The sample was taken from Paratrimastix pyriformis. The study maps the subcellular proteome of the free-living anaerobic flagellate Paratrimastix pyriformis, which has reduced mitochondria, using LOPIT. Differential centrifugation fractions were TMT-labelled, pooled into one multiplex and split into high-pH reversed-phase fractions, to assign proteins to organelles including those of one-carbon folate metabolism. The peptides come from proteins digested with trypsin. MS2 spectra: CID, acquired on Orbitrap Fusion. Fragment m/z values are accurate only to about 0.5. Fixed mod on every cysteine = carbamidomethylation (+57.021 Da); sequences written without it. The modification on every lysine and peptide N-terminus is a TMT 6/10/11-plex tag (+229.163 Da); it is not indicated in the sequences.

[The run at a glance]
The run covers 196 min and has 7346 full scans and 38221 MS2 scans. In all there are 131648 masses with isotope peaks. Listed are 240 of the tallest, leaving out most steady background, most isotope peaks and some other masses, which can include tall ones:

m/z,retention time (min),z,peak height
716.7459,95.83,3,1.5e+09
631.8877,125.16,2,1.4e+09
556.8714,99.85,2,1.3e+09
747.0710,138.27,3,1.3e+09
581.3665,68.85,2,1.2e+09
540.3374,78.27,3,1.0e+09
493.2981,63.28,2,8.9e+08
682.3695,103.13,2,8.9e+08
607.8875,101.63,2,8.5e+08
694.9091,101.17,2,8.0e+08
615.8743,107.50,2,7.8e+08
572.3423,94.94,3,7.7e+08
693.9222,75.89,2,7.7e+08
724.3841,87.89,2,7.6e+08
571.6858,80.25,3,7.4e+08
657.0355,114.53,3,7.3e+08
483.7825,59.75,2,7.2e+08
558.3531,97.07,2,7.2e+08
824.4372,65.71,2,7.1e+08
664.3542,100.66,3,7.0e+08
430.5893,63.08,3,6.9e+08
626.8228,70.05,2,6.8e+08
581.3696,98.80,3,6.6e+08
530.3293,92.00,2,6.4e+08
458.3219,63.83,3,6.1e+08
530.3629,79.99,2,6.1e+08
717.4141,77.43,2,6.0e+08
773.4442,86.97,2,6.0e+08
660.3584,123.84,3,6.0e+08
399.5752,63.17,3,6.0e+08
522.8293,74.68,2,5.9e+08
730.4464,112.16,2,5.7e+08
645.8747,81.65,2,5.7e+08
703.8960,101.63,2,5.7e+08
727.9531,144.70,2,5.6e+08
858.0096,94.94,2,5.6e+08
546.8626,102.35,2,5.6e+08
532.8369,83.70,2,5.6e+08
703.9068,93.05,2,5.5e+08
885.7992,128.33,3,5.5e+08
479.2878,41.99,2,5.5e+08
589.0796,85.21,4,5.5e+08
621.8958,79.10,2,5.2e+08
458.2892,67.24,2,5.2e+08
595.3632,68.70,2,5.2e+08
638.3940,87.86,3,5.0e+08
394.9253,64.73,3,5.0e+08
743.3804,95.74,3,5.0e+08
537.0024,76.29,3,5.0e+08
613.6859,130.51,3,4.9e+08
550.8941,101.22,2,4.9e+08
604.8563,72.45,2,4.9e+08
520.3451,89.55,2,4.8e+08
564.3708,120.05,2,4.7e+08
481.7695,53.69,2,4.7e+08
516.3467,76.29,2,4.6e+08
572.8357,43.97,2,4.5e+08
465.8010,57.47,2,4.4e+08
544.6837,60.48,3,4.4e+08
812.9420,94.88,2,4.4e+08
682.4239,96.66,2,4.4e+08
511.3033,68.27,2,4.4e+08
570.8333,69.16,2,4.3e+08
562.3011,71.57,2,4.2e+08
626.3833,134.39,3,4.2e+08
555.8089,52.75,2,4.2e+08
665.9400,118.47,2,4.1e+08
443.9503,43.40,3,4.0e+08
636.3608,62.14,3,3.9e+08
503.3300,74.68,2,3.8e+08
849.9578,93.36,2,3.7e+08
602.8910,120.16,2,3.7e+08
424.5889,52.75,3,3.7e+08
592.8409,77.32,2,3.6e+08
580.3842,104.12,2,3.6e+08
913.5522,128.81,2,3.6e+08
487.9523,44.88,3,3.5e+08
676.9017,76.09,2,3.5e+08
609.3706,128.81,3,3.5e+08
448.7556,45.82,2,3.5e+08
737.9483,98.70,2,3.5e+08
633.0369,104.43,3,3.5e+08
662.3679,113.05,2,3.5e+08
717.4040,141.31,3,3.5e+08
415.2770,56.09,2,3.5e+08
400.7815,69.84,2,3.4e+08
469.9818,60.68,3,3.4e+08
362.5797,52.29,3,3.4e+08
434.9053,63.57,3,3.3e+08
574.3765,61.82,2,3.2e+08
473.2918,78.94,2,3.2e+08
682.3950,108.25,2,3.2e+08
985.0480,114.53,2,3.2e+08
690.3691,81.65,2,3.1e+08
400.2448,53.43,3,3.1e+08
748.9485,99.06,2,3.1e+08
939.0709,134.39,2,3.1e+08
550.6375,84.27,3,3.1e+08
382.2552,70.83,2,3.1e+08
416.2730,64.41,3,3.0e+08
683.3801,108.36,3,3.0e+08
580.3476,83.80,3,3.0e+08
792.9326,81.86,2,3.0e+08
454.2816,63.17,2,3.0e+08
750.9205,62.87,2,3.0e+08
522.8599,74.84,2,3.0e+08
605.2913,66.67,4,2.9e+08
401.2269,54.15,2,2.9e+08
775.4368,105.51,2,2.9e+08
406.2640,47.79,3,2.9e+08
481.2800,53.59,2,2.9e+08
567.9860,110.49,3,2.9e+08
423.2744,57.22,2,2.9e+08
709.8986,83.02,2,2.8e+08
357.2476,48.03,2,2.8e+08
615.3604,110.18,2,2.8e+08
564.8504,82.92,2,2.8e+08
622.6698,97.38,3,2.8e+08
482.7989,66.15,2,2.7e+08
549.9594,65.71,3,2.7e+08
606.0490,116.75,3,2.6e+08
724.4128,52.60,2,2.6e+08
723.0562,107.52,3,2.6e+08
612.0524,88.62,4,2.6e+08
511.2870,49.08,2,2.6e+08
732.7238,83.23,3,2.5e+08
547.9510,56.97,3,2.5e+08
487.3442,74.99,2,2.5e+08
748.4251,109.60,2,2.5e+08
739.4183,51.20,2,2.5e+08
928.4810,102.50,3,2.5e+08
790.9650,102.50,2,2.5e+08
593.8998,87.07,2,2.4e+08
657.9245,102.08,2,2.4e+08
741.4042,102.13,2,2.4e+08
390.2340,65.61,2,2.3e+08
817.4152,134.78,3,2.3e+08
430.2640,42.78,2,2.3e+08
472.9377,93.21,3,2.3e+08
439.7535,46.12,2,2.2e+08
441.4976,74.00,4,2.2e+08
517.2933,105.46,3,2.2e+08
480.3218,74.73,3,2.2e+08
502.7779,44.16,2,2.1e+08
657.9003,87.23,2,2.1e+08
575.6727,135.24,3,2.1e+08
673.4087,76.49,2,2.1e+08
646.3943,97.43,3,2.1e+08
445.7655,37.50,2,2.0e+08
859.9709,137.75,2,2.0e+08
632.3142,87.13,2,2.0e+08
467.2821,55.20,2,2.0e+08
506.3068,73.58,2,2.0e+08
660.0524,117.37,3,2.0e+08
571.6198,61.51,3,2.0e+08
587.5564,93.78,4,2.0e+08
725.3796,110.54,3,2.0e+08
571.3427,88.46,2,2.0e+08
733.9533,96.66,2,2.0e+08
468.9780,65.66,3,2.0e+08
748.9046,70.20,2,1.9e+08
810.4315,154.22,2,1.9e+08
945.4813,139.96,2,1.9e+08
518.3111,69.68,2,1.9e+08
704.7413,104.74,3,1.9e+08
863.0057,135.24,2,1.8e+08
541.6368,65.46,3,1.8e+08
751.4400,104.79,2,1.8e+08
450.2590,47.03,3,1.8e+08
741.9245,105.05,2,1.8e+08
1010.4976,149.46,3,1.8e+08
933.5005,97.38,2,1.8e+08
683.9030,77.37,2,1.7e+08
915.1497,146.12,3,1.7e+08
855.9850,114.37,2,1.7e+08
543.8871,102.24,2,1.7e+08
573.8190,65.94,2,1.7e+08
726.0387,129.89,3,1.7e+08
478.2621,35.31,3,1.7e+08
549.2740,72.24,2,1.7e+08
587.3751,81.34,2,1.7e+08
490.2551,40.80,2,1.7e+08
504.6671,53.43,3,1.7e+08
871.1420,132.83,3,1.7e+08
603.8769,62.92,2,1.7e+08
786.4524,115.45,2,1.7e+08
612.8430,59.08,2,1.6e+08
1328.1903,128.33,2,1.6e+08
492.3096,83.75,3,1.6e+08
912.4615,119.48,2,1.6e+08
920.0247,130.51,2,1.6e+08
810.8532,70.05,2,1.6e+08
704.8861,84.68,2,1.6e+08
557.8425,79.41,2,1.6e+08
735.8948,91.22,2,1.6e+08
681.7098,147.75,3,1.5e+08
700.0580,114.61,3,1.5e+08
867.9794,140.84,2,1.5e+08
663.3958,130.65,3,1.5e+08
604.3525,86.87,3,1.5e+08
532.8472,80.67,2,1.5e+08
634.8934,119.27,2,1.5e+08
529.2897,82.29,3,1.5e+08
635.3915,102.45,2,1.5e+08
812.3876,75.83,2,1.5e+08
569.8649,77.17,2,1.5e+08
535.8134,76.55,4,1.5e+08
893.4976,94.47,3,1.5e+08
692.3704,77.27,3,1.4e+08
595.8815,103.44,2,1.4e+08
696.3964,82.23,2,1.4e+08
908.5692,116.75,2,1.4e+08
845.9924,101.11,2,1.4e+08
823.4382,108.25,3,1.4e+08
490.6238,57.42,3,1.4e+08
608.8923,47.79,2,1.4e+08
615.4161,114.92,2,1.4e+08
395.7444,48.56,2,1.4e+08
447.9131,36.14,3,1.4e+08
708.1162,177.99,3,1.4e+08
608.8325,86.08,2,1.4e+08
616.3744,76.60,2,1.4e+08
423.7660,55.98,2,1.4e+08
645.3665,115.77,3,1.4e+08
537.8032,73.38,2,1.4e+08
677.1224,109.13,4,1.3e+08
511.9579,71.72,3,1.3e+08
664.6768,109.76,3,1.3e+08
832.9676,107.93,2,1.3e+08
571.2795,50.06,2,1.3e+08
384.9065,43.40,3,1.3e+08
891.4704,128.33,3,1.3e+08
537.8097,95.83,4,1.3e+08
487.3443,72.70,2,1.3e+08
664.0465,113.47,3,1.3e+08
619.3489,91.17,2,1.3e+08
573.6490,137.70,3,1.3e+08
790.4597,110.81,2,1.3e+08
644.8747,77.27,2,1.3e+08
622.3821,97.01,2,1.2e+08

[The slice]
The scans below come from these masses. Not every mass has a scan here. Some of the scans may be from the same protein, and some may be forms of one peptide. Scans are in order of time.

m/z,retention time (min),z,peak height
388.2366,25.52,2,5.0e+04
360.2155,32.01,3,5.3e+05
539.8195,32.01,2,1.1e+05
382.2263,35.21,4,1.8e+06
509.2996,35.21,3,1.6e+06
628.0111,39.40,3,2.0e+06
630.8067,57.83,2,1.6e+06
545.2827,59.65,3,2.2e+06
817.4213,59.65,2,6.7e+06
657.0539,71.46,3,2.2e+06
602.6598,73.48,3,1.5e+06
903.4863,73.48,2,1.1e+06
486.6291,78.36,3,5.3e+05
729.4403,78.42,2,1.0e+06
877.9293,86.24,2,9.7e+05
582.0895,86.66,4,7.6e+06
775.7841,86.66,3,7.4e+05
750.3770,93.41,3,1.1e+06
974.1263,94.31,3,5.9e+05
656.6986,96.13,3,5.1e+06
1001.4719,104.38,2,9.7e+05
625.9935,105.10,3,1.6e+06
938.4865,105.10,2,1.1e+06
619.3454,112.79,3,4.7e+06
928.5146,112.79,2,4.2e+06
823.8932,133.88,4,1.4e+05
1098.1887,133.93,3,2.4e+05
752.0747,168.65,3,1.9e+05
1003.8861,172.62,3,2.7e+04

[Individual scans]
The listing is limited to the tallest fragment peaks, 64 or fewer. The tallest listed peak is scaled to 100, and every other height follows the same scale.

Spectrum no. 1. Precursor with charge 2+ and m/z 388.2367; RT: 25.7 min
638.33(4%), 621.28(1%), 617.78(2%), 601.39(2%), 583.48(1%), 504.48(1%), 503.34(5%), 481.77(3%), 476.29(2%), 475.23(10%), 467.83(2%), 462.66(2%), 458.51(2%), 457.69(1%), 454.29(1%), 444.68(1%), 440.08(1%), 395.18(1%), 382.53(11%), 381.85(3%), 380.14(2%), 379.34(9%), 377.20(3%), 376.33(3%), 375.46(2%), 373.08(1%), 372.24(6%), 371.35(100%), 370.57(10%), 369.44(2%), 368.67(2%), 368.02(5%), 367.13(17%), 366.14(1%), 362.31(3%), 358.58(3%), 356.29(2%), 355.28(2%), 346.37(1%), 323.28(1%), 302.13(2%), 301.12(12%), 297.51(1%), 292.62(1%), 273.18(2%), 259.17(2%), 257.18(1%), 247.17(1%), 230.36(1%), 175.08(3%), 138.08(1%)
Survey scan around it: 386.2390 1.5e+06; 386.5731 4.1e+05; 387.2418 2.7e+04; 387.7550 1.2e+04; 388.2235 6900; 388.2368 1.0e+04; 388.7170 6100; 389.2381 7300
Plausible peptides: no reliable match

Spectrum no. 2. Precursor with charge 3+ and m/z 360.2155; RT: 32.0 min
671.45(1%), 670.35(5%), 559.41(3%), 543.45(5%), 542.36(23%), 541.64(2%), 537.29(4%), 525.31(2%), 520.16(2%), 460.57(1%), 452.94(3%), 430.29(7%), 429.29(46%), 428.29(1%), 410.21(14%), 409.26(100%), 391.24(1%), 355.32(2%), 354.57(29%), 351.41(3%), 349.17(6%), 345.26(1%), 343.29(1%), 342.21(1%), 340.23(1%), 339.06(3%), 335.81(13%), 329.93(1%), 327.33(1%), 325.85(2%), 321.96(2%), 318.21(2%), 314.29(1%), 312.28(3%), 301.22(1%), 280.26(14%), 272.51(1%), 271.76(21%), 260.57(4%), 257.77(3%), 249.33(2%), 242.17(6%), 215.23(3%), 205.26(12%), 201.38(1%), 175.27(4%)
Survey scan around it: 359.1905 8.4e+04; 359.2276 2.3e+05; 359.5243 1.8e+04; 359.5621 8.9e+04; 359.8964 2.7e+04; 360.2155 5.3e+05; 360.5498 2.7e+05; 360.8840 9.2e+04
Plausible peptides: {"AQLQPHR": "very high, 99%"}
Protein: ubiquitinyl hydrolase 1 (PAPYR_3697, A0ABQ8UU85)
Ions assigned: y(3) (409.26), b(2) (429.29), precursor-H2O 3+ (354.57), b(3) (542.36), b(3) 2+ (271.76), y(3) M+1 (410.21), b(4) 2+ (335.81), y(3) 2+ (205.26), b(2) M+1 (430.29), b(4) (670.35), b(3) M+1 (543.45), y(4) (537.29), y(1) (175.27), b(6) 2+ (452.94), y(2) (312.28), b(3)-NH3 (525.31), b(4) M+1 (671.45)

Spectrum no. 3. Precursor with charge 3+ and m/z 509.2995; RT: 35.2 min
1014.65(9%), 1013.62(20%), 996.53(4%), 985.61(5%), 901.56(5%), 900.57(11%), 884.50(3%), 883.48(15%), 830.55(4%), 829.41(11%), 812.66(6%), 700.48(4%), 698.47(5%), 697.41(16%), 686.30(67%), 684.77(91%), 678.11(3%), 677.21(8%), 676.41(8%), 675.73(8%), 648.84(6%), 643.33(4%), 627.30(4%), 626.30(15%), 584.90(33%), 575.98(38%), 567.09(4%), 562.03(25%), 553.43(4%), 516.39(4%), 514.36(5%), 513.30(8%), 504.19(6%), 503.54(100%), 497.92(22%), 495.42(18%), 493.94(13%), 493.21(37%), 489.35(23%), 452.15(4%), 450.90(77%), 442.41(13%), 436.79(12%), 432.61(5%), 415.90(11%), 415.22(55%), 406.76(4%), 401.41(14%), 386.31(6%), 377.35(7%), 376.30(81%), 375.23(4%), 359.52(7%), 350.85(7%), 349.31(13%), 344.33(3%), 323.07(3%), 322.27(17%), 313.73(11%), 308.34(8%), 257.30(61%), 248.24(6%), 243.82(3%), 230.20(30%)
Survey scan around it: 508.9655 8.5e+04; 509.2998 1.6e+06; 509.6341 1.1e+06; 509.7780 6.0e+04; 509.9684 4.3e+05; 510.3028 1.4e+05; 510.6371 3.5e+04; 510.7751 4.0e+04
Plausible peptides: {"RQEGEALHK": "very high, 99%"}
Protein: Thiol-disulfide oxidoreductase ResA (PAPYR_333, A0ABQ8UVF7)
Ions assigned: precursor-H2O 3+ (503.54), y(1) (376.30), b(6) 2+ (450.90), y(2) 2+ (257.30), b(5) 2+ (415.22), b(8) 2+ (575.98), y(7)-H2O 2+ (497.92), b(7) (1013.62), y(2)-H2O (495.42), b(3) 2+ (322.27), y(4) (697.41), y(6) (883.48), y(3) (626.30), y(6) 2+ (442.41), y(4) 2+ (349.31), b(6) (900.57), y(3) 2+ (313.73), b(5) (829.41), b(7) M+1 (1014.65), y(2) (513.30), y(1) M+1 (377.35), b(4) 2+ (350.85), b(1) (386.31), y(4) M+1 (698.47), b(6) M+1 (901.56), b(3) (643.33), b(5) M+1 (830.55), y(3) M+1 (627.30), b(4) (700.48), b(7)-NH3 (996.53), y(6) M+1 (884.50)

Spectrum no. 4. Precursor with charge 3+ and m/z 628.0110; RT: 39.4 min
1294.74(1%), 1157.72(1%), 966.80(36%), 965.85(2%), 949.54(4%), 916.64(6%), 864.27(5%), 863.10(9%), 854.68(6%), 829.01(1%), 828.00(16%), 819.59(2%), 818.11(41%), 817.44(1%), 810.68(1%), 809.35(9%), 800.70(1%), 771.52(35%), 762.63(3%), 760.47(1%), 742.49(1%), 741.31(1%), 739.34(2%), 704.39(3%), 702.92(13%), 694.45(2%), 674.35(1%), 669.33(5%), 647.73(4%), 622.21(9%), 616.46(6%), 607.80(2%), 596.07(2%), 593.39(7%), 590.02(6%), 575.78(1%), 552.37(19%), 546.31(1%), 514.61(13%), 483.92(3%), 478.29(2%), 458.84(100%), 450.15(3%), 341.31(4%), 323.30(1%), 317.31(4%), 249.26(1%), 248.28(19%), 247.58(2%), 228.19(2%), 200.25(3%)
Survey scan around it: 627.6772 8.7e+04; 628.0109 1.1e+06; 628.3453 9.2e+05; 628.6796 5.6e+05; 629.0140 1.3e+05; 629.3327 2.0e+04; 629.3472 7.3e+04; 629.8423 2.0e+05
Plausible peptides: unassigned

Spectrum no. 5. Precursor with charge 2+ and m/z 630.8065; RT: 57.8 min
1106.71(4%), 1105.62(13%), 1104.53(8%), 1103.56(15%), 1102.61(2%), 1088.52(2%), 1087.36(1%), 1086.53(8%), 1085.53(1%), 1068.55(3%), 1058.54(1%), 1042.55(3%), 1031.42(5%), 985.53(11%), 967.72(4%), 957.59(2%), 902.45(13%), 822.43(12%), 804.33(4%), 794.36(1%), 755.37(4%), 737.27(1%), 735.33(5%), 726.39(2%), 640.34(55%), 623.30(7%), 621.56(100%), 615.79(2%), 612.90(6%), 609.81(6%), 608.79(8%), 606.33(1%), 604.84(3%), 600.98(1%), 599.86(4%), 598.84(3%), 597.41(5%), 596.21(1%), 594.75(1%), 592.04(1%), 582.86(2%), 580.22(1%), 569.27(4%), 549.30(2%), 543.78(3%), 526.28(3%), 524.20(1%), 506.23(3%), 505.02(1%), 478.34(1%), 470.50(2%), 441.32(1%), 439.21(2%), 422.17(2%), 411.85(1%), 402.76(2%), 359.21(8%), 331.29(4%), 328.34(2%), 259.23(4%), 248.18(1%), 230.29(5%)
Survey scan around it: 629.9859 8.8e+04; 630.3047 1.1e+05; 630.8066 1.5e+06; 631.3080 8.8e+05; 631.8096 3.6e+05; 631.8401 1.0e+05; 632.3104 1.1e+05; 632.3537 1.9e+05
Plausible peptides: unknown

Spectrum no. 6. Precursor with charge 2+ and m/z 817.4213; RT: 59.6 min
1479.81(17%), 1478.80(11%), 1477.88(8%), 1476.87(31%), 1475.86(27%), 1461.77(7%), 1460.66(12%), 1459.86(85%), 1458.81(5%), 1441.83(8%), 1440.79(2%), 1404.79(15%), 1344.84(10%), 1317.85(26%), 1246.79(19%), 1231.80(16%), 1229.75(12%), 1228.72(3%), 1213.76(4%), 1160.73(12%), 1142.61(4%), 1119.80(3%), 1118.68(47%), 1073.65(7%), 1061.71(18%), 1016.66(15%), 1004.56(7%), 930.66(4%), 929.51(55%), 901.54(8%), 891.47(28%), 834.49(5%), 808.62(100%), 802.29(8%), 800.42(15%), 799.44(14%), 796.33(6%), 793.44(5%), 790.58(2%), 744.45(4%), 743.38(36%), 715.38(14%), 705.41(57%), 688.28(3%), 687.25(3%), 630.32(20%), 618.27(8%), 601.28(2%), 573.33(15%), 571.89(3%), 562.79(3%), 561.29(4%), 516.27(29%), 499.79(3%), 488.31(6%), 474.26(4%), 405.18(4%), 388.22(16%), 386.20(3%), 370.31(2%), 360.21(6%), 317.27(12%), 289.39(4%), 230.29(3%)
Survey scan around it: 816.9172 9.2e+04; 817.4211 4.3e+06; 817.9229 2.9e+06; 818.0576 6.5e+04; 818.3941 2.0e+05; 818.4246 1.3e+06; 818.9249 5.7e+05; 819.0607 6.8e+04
Plausible peptides: {"SAQGGLGESGSALDR": "very high, 99%"}
Protein: t-SNARE coiled-coil homology domain-containing protein (PAPYR_1456, A0ABQ8URN9)
Ions assigned: precursor-H2O 2+ (808.62), b(14) (1459.86), y(7) (705.41), b(8) (929.51), y(12) (1118.68), b(6) (743.38), b(3) (516.27), y(9) (891.47), y(14) (1317.85), b(5) (630.32), y(13) (1246.79), y(11) (1061.71), b(2) (388.22), b(12) (1231.80), b(9) (1016.66), b(7) (800.42), b(4) (573.33), a(6) (715.38), b(11) (1160.73), b(1) (317.27), y(13)-NH3 (1229.75), b(13) (1344.84), b(14)-H2O (1441.83), y(6) (618.27), a(8) (901.54), b(10) (1073.65), y(10) (1004.56), a(3) (488.31), a(2) (360.21), y(8) (834.49), b(6) M+1 (744.45), y(4) (474.26), b(8) M+1 (930.66), a(1) (289.39), b(12)-H2O (1213.76), b(11)-H2O (1142.61), y(5) (561.29), y(3)-NH3 (386.20), y(13)-H2O (1228.72), y(12) M+1 (1119.80), b(2)-H2O (370.31), y(6)-NH3 (601.28)

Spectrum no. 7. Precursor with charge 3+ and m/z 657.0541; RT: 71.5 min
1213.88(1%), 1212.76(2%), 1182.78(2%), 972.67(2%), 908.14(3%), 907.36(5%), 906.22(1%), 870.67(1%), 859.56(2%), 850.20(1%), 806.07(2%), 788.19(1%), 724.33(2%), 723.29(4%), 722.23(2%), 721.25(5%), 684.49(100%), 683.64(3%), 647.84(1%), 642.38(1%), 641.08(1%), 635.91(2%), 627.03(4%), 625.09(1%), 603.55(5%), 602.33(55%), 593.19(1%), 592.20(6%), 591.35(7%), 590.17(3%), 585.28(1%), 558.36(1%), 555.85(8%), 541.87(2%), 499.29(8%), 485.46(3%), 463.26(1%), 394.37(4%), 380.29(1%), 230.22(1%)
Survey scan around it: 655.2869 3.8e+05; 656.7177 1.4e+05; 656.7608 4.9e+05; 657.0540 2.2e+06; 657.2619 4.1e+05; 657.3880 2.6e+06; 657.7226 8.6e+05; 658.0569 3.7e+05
Plausible peptides: {"EAKPIIAADPTTQR": "very high, 99%"}
Protein: Peptidyl-prolyl cis-trans isomerase 4 (PAPYR_2259, A0ABQ8UPY4)
Ions assigned: b(9) 2+ (684.49), y(5) (602.33), b(6) 2+ (555.85), b(5) 2+ (499.29), b(7) 2+ (591.35), b(3) 2+ (394.37), b(8) 2+ (627.03), y(8) (859.56), y(11) (1182.78)

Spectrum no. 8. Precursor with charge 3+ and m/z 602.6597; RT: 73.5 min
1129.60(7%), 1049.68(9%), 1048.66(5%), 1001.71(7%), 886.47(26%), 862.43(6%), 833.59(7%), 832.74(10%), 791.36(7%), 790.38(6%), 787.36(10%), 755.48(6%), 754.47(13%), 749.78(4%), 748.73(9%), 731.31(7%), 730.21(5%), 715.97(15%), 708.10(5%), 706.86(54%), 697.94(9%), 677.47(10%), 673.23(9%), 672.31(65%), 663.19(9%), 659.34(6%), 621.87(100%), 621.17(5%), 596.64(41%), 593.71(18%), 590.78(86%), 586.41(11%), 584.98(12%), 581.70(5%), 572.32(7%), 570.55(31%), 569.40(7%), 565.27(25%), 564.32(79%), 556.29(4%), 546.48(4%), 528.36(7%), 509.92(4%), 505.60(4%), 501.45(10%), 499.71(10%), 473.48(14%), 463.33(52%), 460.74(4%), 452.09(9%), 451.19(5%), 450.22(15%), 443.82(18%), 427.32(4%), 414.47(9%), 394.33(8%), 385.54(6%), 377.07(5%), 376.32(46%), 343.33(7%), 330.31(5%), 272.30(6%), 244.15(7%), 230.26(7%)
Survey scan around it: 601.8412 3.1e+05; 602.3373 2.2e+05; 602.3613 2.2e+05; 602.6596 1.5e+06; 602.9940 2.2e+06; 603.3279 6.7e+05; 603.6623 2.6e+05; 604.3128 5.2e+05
Plausible peptides: {"QNEEGVDQLTSK": "very high, 99%"}
Protein: t-SNARE coiled-coil homology domain-containing protein (PAPYR_1456, A0ABQ8URN9)
Ions assigned: b(9) 2+ (621.87), y(3) (564.32), b(10) 2+ (672.31), b(11)-H2O 2+ (706.86), y(2) (463.33), y(1) (376.32), precursor-H2O 3+ (596.64), b(6) (886.47), b(6) 2+ (443.82), b(11) 2+ or y(11)-H2O 2+ (715.97), y(4) (677.47), b(7) 2+ or y(7)-H2O 2+ (501.45), b(5) (787.36), b(8) (1129.60), b(8)-H2O 2+ (556.29), y(6) 2+ (460.74)

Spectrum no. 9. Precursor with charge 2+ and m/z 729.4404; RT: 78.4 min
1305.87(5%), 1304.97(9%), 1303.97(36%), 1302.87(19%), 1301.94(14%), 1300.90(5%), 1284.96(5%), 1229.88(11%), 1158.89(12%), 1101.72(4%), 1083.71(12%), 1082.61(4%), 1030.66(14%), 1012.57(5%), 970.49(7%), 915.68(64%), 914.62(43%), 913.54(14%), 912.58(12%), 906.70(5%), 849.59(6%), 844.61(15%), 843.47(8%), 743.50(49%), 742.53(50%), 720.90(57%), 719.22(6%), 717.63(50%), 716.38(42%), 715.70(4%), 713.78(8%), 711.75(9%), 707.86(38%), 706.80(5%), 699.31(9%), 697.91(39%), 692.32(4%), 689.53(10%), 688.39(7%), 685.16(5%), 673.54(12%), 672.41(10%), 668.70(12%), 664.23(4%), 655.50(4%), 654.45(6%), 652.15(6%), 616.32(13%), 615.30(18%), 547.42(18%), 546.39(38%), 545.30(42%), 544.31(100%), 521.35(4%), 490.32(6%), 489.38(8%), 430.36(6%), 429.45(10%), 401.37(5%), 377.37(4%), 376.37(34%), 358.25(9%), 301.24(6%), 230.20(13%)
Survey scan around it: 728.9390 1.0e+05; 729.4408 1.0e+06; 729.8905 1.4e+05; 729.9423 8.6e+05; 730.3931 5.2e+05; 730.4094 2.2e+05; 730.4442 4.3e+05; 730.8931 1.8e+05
Plausible peptides: {"AGADATPVGLK": "very high, 99%"}
Protein: ubiquitinyl hydrolase 1 (PAPYR_3697, A0ABQ8UU85)
Ions assigned: b(4) (544.31), precursor-H2O 2+ (720.90), y(5) (742.53), y(7) (914.62), b(4) M+1 (545.30), b(6) (716.38), y(1) (376.37), b(5) (615.30), b(8) (912.58), y(9)-NH3 (1083.71), b(3) (429.45), b(2) (358.25), y(6) (843.47), y(2) (489.38), a(6) (688.39), b(1) (301.24), a(3) (401.37), y(8)-NH3 (1012.57), y(1) M+1 (377.37), b(10) (1082.61)

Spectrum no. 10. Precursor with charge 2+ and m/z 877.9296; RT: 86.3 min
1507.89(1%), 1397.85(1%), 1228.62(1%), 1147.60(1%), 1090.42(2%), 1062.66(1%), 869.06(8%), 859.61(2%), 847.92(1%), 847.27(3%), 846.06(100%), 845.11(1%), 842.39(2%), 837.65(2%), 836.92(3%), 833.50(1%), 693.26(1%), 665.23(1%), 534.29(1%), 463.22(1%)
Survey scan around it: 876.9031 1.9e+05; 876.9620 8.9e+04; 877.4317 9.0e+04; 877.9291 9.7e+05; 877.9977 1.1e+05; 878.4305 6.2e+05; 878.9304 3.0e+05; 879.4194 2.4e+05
Plausible peptides: {"DNSM(ox)FSYMASK": "high, 90%"}
Protein: Heat shock cognate protein 80 (PAPYR_10230, A0ABQ8UAM0)
Ions assigned: precursor-H2O 2+ (869.06), b(7) (1090.42), y(3) (534.29), b(4) (693.26), y(2) (463.22)

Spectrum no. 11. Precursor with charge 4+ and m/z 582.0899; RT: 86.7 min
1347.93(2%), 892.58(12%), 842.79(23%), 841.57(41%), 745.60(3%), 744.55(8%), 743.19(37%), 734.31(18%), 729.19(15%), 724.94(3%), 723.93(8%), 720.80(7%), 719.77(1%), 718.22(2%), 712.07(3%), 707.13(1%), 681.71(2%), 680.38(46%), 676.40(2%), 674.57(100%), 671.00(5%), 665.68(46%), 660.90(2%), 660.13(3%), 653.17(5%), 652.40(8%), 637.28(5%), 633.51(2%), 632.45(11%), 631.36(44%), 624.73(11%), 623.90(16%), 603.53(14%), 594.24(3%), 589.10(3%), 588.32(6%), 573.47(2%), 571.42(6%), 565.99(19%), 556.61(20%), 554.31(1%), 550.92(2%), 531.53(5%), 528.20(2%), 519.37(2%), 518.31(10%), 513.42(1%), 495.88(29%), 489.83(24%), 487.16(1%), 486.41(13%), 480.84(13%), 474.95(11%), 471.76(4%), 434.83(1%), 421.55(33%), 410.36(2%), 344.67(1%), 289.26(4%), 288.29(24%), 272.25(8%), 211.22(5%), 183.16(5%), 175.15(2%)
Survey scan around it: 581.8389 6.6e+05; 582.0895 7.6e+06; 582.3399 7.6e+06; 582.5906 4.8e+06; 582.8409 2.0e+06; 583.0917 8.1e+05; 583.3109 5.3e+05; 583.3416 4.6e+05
Plausible peptides: {"KTMEINATHPIITELR": "very high, 99%"}
Protein: Heat shock cognate protein 80 (PAPYR_10230, A0ABQ8UAM0)
Ions assigned: b(8) 2+ (674.57), b(8)-H2O 2+ (665.68), b(14) 3+ (680.38), y(5) (631.36), y(7) (841.57), b(9) 2+ (743.19), y(7) 2+ (421.55), b(9) 3+ (495.88), y(2) (288.29), y(8) 2+ (489.83), b(11) 3+ (565.99), b(9)-H2O 2+ or b(9)-NH3 2+ (734.31), b(7) 2+ or y(11)-H2O 2+ (623.90), b(12) 3+ (603.53), y(8)-H2O 2+ (480.84), b(4) 2+ (474.95), y(5) M+1 (632.45), y(4) (518.31), y(6) (744.55), b(6) 2+ (588.32), y(6) M+1 (745.60), y(4) M+1 (519.37), y(1) (175.15)

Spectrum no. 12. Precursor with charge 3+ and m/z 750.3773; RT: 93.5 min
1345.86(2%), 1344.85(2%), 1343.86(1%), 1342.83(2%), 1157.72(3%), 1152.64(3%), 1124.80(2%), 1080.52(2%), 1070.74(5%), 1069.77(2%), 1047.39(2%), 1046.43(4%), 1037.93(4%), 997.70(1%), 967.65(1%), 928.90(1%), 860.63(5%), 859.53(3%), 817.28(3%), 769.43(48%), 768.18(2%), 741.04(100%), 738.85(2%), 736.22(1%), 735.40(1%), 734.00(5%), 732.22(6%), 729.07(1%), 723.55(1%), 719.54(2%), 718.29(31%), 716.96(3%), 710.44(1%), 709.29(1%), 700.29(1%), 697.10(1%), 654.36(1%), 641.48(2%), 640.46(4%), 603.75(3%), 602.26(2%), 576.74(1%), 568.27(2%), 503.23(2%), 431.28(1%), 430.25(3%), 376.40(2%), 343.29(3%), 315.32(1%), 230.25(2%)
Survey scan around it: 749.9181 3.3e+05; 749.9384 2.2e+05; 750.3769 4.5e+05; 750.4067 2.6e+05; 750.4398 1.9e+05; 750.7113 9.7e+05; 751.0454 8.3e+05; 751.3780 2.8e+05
Plausible peptides: {"YCTDPTLPVRPWCQAR": "high, 85%"}
Protein: GPI mannosyltransferase 2 (PAPYR_4753, A0ABQ8UNE2)
Ions assigned: y(12) 2+ (741.04), b(4) (769.43), b(15) 2+ (1037.93), b(10) 2+ (716.96), y(6) (817.28), y(9)-NH3 (1152.64), b(7) (1080.52)

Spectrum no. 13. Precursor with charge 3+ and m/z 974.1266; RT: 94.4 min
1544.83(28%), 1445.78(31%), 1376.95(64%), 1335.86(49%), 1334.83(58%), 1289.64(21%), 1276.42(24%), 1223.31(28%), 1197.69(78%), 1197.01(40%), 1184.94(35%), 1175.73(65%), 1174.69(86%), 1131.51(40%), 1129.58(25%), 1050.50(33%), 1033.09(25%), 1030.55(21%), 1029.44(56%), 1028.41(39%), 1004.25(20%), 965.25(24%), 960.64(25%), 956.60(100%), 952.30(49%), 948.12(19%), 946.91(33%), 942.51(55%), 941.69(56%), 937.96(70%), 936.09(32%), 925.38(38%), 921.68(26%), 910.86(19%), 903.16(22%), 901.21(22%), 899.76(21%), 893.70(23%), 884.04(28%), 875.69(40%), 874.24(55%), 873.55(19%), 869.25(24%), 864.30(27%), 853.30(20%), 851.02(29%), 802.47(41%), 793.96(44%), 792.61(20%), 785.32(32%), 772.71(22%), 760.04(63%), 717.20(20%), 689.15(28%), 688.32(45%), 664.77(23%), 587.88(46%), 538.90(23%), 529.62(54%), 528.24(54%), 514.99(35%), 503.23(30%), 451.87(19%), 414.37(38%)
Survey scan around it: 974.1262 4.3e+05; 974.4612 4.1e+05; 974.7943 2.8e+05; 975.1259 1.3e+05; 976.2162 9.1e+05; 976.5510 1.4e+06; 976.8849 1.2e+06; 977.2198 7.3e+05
Plausible peptides: {"ALPSASTM(ox)AVCPLSCTPENCPQQR": "high, 90%"}
Protein: Cation Diffusion Facilitator (PAPYR_6479, A0ABQ8UFA7)
Ions assigned: b(10) (1174.69), b(10) M+1 (1175.73), b(11) (1334.83), y(14) 2+ (874.24), y(4) (528.24), b(11) M+1 (1335.86), y(5) (688.32), y(13) 2+ (793.96), y(6) (802.47), b(20) 2+ (1197.01), y(8) (1028.41), b(2) (414.37), y(8) 2+ (514.99), b(16) 2+ (946.91), b(13) (1544.83), y(9) (1129.58), y(10) (1289.64)

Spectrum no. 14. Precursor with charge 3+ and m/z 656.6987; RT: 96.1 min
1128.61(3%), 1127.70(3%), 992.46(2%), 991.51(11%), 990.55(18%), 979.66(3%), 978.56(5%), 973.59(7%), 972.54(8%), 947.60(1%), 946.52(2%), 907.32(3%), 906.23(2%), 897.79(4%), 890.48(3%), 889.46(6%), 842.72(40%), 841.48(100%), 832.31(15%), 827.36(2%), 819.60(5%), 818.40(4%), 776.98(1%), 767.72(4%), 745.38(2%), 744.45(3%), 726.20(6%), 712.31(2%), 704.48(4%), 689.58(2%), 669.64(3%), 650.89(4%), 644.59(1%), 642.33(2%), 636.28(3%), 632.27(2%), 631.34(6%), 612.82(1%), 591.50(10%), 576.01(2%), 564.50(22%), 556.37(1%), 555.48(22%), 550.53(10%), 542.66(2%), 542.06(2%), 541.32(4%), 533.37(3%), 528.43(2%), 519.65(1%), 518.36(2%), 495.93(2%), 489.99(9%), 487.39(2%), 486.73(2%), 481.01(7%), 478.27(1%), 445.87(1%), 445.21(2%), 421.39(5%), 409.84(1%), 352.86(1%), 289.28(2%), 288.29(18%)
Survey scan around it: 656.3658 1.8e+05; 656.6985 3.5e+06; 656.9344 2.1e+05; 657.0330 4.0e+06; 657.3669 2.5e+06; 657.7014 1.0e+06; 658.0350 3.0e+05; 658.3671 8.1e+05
Relative to scan 11, the neutral mass is about 357.26 Da lighter. Shared peaks include scan 11's y(2), y(4), y(5), y(6), y(7), y(7) 2+ and y(8) 2+. Moved by the same mass, divided by the ion's charge: scan 11's b(8) 2+ to 495.93 (b(7) 2+ here), b(9) 2+ to 564.50 (b(8) 2+ here).
Plausible peptides: {"TMEINATHPIITELR": "very high, 99%"}
Protein: Heat shock cognate protein 80 (PAPYR_10230, A0ABQ8UAM0)
Ions assigned: y(7) (841.48), b(8)-H2O 2+ (555.48), b(8) 2+ (564.50), y(2) (288.29), b(7) (990.55), b(13)-H2O 2+ or b(13)-NH3 2+ (832.31), b(7) M+1 (991.51), y(8) 2+ (489.99), b(7)-H2O (972.54), b(7)-H2O M+1 (973.59), b(6) (889.46), y(5) (631.34), y(7) 2+ (421.39), y(14) 2+ (819.60), y(8) (978.56), b(5) (818.40), b(4) (704.48), y(6) (744.45), b(8) (1127.70), y(8) M+1 (979.66), b(8) M+1 (1128.61), b(6) M+1 (890.48), y(4) (518.36), y(12) 2+ (689.58), y(10) 2+ (576.01), b(7) 2+ (495.93), y(6) M+1 (745.38), y(5) M+1 (632.27)

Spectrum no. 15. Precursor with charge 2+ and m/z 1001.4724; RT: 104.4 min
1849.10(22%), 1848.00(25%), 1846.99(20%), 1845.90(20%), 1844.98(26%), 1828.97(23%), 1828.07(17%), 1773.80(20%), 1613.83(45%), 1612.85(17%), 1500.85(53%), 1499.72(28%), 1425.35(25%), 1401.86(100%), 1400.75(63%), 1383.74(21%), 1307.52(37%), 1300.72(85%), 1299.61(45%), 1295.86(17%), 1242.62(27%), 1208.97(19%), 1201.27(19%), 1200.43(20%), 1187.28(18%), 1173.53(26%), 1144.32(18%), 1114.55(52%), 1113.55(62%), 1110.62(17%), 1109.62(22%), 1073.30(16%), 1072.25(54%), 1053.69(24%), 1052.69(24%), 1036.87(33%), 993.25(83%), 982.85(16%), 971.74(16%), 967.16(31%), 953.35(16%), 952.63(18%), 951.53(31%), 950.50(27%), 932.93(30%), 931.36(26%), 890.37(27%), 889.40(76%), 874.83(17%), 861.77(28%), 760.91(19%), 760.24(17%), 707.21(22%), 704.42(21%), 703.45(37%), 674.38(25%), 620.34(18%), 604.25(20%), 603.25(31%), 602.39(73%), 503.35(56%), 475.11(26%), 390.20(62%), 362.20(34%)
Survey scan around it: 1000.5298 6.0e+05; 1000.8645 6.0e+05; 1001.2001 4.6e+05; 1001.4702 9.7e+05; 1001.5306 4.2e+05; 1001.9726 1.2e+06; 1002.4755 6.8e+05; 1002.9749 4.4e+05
Plausible peptides: {"CLVTGEYGWSANMER": "very high, 99%"}
Protein: Heat shock cognate protein 80 (PAPYR_10230, A0ABQ8UAM0)
Ions assigned: b(6) (889.40), b(3) (602.39), y(12) (1400.75), b(1) (390.20), y(9) (1113.55), b(2) (503.35), y(9) M+1 (1114.55), y(11) (1299.61), b(4) (703.45), a(1) (362.20), b(3) M+1 (603.25), y(13) (1499.72), b(6) M+1 (890.37), y(8) (950.50), y(10) (1242.62), b(7) (1052.69), b(8) (1109.62), b(4) M+1 (704.42), y(5) (620.34), b(8) M+1 (1110.62), y(14) (1612.85)

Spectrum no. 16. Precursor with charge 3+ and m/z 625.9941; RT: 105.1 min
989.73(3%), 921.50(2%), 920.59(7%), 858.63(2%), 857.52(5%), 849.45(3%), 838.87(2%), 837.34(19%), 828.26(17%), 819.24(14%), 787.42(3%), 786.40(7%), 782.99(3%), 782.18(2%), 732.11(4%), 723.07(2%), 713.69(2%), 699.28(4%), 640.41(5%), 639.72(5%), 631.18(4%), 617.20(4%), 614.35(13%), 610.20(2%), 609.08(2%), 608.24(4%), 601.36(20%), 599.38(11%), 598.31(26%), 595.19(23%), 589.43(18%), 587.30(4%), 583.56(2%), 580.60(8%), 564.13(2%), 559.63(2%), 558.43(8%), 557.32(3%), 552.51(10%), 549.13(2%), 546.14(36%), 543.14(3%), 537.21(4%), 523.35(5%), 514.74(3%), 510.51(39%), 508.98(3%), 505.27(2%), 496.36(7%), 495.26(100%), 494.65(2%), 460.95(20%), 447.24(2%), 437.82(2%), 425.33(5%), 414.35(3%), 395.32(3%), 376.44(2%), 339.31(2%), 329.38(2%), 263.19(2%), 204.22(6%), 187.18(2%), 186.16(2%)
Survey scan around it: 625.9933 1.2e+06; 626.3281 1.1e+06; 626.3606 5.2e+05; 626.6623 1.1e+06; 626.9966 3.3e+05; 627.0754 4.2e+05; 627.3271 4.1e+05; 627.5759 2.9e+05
Plausible peptides: {"AGAAGYEAVASTPSPIQG": "high, 90%"}
Protein: Acid phosphatase (PAPYR_5979, A0ABQ8UIP0)
Ions assigned: b(9) 2+ (510.51), b(10) 2+ (546.14), y(6) (598.31), b(8) 2+ (460.95), b(16) 2+ (837.34), b(11) 2+ (589.43), b(16)-H2O 2+ (828.26), y(6) M+1 (599.38), b(11)-H2O 2+ (580.60), y(8) (786.40), b(8) (920.59), y(2) (204.22), y(9) (857.52), b(14) 2+ (732.11), y(4) (414.35), y(8) M+1 (787.42), b(7) (849.45), b(5) (557.32), b(8) M+1 (921.50), y(9) M+1 (858.63)

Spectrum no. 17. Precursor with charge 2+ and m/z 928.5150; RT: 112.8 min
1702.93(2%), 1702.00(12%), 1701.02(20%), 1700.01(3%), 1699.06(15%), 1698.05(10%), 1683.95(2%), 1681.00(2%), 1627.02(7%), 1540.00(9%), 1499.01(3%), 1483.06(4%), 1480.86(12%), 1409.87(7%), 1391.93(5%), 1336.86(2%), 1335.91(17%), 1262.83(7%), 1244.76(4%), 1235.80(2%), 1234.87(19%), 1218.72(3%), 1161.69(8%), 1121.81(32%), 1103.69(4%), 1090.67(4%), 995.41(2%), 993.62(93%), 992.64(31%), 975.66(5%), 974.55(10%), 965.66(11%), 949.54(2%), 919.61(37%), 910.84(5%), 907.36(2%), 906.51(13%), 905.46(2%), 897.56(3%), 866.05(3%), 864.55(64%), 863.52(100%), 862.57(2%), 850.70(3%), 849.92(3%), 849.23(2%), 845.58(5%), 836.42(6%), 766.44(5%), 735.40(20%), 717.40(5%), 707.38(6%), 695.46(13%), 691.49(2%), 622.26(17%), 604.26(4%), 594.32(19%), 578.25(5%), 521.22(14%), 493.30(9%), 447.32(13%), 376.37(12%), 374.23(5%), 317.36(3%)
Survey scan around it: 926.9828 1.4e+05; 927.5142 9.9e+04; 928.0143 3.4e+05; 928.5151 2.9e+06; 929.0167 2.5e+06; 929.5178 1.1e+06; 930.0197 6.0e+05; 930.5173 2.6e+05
Plausible peptides: {"SGFTLEEPATFAK": "very high, 99%"}
Protein: Heat shock cognate protein 80 (PAPYR_10230, A0ABQ8UAM0)
Ions assigned: y(6) (863.52), b(7) (993.62), precursor-H2O 2+ (919.61), y(8) (1121.81), y(7) (992.64), b(5) (735.40), y(9) (1234.87), y(3) or a(4) (594.32), y(10) (1335.91), b(4) (622.26), b(3) (521.22), y(4) (695.46), y(2) (447.32), y(1) (376.37), b(12) (1480.86), a(7) (965.66), y(7)-H2O (974.55), a(3) (493.30), y(12) (1540.00), b(9) (1161.69), b(10) (1262.83), b(11) (1409.87), a(5) (707.38), y(5) (766.44), b(2) (374.23), b(11)-H2O (1391.93), y(6)-H2O (845.58), b(5)-H2O (717.40), b(8) (1090.67), y(11) (1483.06), y(8)-H2O (1103.69), b(4)-H2O (604.26), b(10)-H2O (1244.76), b(1) (317.36), y(9) M+1 (1235.80), y(10) M+1 (1336.86)

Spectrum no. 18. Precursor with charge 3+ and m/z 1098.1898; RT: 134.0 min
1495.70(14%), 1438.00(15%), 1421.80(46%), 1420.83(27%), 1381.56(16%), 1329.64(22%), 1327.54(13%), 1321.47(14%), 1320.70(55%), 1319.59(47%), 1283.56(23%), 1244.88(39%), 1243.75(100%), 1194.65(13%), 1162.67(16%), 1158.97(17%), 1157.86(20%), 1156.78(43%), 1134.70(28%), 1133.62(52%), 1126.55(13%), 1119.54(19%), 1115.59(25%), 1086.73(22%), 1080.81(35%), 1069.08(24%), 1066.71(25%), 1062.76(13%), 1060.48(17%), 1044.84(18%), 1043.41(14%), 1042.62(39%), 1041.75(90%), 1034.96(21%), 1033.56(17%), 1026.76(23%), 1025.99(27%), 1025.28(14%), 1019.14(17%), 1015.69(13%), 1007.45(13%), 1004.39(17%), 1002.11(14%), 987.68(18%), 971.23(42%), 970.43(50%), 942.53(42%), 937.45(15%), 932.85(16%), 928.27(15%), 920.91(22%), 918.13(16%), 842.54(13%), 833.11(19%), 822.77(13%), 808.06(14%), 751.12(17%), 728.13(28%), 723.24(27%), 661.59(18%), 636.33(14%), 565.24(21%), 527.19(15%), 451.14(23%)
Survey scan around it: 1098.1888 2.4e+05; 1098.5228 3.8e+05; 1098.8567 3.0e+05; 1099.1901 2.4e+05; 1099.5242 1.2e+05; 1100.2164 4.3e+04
Plausible peptides: {"VVVSNTLVDSPCCLVTGEYGW(kyn)SANM(ox)ER": "high, 85%"}
Protein: Heat shock cognate protein 80 (PAPYR_10230, A0ABQ8UAM0)
Ions assigned: b(10) (1243.75), b(8) (1041.75), y(9) (1133.62), y(8) (970.43), y(11) (1319.59), b(24) 2+ (1421.80), b(9) (1156.78), b(7) (942.53), b(8) M+1 (1042.62), b(10) M+1 (1244.88), b(18) 2+ (1080.81), y(9) M+1 (1134.70), y(12) (1420.83), y(6) (723.24), y(9)-H2O (1115.59), y(18) 2+ (1069.08), y(3) (451.14), b(22) 2+ (1329.64), y(4) (565.24), b(9) M+1 (1157.86), b(16) 2+ (987.68), b(15) 2+ (937.45), b(15)-H2O 2+ (928.27), y(5) (636.33), b(25) 2+ (1495.70), y(19) 2+ (1126.55)

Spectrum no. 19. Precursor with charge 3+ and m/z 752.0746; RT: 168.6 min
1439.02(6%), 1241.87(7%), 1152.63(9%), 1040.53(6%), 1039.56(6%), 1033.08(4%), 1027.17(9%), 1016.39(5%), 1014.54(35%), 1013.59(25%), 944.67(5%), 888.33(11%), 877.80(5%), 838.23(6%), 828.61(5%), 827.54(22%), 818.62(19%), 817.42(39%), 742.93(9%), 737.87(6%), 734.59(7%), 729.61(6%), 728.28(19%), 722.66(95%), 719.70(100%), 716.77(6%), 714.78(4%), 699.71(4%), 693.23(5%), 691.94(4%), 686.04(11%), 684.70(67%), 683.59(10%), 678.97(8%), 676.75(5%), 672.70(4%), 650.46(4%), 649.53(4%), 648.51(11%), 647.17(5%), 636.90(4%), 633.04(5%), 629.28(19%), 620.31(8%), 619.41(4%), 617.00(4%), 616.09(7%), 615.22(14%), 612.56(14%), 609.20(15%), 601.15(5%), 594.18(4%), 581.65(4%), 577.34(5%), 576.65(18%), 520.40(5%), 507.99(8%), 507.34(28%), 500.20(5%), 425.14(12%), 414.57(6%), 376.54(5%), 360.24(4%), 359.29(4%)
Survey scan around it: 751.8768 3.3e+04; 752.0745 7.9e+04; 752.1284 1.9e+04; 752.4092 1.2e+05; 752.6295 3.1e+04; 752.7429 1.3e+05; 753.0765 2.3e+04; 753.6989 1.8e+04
Plausible peptides: {"TIAVGGVWPQGAAPTGPFDIA": "high, 90%"}
Protein: Maltase 1 (PAPYR_929, A0ABQ8UY51)
Ions assigned: b(13) 2+ (719.70), y(8) (817.42), b(8) 2+ (507.34), b(8) (1013.59), b(7) (827.54), y(9) (888.33), b(11) 2+ (648.51), b(7) M+1 (828.61), y(11) (1016.39), y(6) (619.41)

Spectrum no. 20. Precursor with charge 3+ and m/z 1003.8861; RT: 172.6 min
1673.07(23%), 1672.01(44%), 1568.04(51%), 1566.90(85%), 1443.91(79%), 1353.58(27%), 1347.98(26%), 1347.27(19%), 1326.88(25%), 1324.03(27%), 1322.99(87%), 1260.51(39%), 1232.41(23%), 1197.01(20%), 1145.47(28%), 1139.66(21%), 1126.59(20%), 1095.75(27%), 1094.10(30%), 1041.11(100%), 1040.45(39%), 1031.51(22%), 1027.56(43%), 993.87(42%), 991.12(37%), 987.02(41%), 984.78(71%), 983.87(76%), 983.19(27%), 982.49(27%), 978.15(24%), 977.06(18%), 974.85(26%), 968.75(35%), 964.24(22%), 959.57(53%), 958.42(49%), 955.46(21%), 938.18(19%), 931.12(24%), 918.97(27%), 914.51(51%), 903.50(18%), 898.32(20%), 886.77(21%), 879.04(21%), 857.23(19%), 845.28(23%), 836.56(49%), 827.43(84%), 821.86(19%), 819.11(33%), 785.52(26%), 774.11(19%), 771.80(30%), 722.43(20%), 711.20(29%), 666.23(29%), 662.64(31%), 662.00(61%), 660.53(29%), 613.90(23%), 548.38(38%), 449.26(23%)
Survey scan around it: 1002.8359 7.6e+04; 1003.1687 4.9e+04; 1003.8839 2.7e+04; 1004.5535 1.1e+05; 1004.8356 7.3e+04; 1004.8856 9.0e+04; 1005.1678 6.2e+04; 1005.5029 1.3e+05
Plausible peptides: no reliable match

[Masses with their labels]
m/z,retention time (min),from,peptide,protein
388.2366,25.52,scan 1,unassigned,-
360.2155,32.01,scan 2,AQLQPHR,ubiquitinyl hydrolase 1 (A0ABQ8UU85)
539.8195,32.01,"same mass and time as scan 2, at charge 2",AQLQPHR,ubiquitinyl hydrolase 1 (A0ABQ8UU85)
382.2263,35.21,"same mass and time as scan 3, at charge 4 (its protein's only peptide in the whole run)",RQEGEALHK,Thiol-disulfide oxidoreductase ResA (A0ABQ8UVF7) (rests on one peptide)
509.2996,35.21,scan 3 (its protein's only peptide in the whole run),RQEGEALHK,Thiol-disulfide oxidoreductase ResA (A0ABQ8UVF7) (rests on one peptide)
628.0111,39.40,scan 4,unassigned,-
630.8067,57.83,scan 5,unassigned,-
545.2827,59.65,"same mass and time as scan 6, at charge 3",SAQGGLGESGSALDR,t-SNARE coiled-coil homology domain-containing protein (A0ABQ8URN9)
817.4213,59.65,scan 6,SAQGGLGESGSALDR,t-SNARE coiled-coil homology domain-containing protein (A0ABQ8URN9)
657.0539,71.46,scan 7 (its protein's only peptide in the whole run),EAKPIIAADPTTQR,Peptidyl-prolyl cis-trans isomerase 4 (A0ABQ8UPY4) (rests on one peptide)
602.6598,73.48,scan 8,QNEEGVDQLTSK,t-SNARE coiled-coil homology domain-containing protein (A0ABQ8URN9)
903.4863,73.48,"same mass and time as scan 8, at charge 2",QNEEGVDQLTSK,t-SNARE coiled-coil homology domain-containing protein (A0ABQ8URN9)
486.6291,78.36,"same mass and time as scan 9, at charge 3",AGADATPVGLK,ubiquitinyl hydrolase 1 (A0ABQ8UU85)
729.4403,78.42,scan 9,AGADATPVGLK,ubiquitinyl hydrolase 1 (A0ABQ8UU85)
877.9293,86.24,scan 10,DNSM(ox)FSYMASK,Heat shock cognate protein 80 (A0ABQ8UAM0)
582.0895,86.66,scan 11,KTMEINATHPIITELR,Heat shock cognate protein 80 (A0ABQ8UAM0)
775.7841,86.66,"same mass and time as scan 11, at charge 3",KTMEINATHPIITELR,Heat shock cognate protein 80 (A0ABQ8UAM0)
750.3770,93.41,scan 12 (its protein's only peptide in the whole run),YCTDPTLPVRPWCQAR,GPI mannosyltransferase 2 (A0ABQ8UNE2) (rests on one peptide)
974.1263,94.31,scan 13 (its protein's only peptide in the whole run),ALPSASTM(ox)AVCPLSCTPENCPQQR,Cation Diffusion Facilitator (A0ABQ8UFA7) (rests on one peptide)
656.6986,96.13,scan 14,TMEINATHPIITELR,Heat shock cognate protein 80 (A0ABQ8UAM0)
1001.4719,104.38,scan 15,CLVTGEYGWSANMER,Heat shock cognate protein 80 (A0ABQ8UAM0)
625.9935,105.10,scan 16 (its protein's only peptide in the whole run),AGAAGYEAVASTPSPIQG,Acid phosphatase (A0ABQ8UIP0) (rests on one peptide)
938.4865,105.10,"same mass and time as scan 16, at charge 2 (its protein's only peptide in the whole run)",AGAAGYEAVASTPSPIQG,Acid phosphatase (A0ABQ8UIP0) (rests on one peptide)
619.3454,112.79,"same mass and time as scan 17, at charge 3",SGFTLEEPATFAK,Heat shock cognate protein 80 (A0ABQ8UAM0)
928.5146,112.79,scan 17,SGFTLEEPATFAK,Heat shock cognate protein 80 (A0ABQ8UAM0)
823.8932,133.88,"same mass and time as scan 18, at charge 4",VVVSNTLVDSPCCLVTGEYGW(kyn)SANM(ox)ER,Heat shock cognate protein 80 (A0ABQ8UAM0)
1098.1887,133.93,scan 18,VVVSNTLVDSPCCLVTGEYGW(kyn)SANM(ox)ER,Heat shock cognate protein 80 (A0ABQ8UAM0)
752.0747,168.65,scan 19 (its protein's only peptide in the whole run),TIAVGGVWPQGAAPTGPFDIA,Maltase 1 (A0ABQ8UY51) (rests on one peptide)
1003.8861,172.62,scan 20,unassigned,-

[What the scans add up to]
- Scans 2 and 9: 2 peptides of ubiquitinyl hydrolase 1 (PAPYR_3697, A0ABQ8UU85). These scans cover residues 122-132 and 387-393 of its 553 residues.
- Scans 6 and 8: 2 peptides of t-SNARE coiled-coil homology domain-containing protein (PAPYR_1456, A0ABQ8URN9). These scans cover residues 12-23 and 54-68 of its 105 residues.
- Scans 10, 11, 14, 15, 17 and 18: 6 peptides of Heat shock cognate protein 80 (PAPYR_10230, A0ABQ8UAM0). These scans cover residues 563-589, 598-624 and 651-663 of its 721 residues.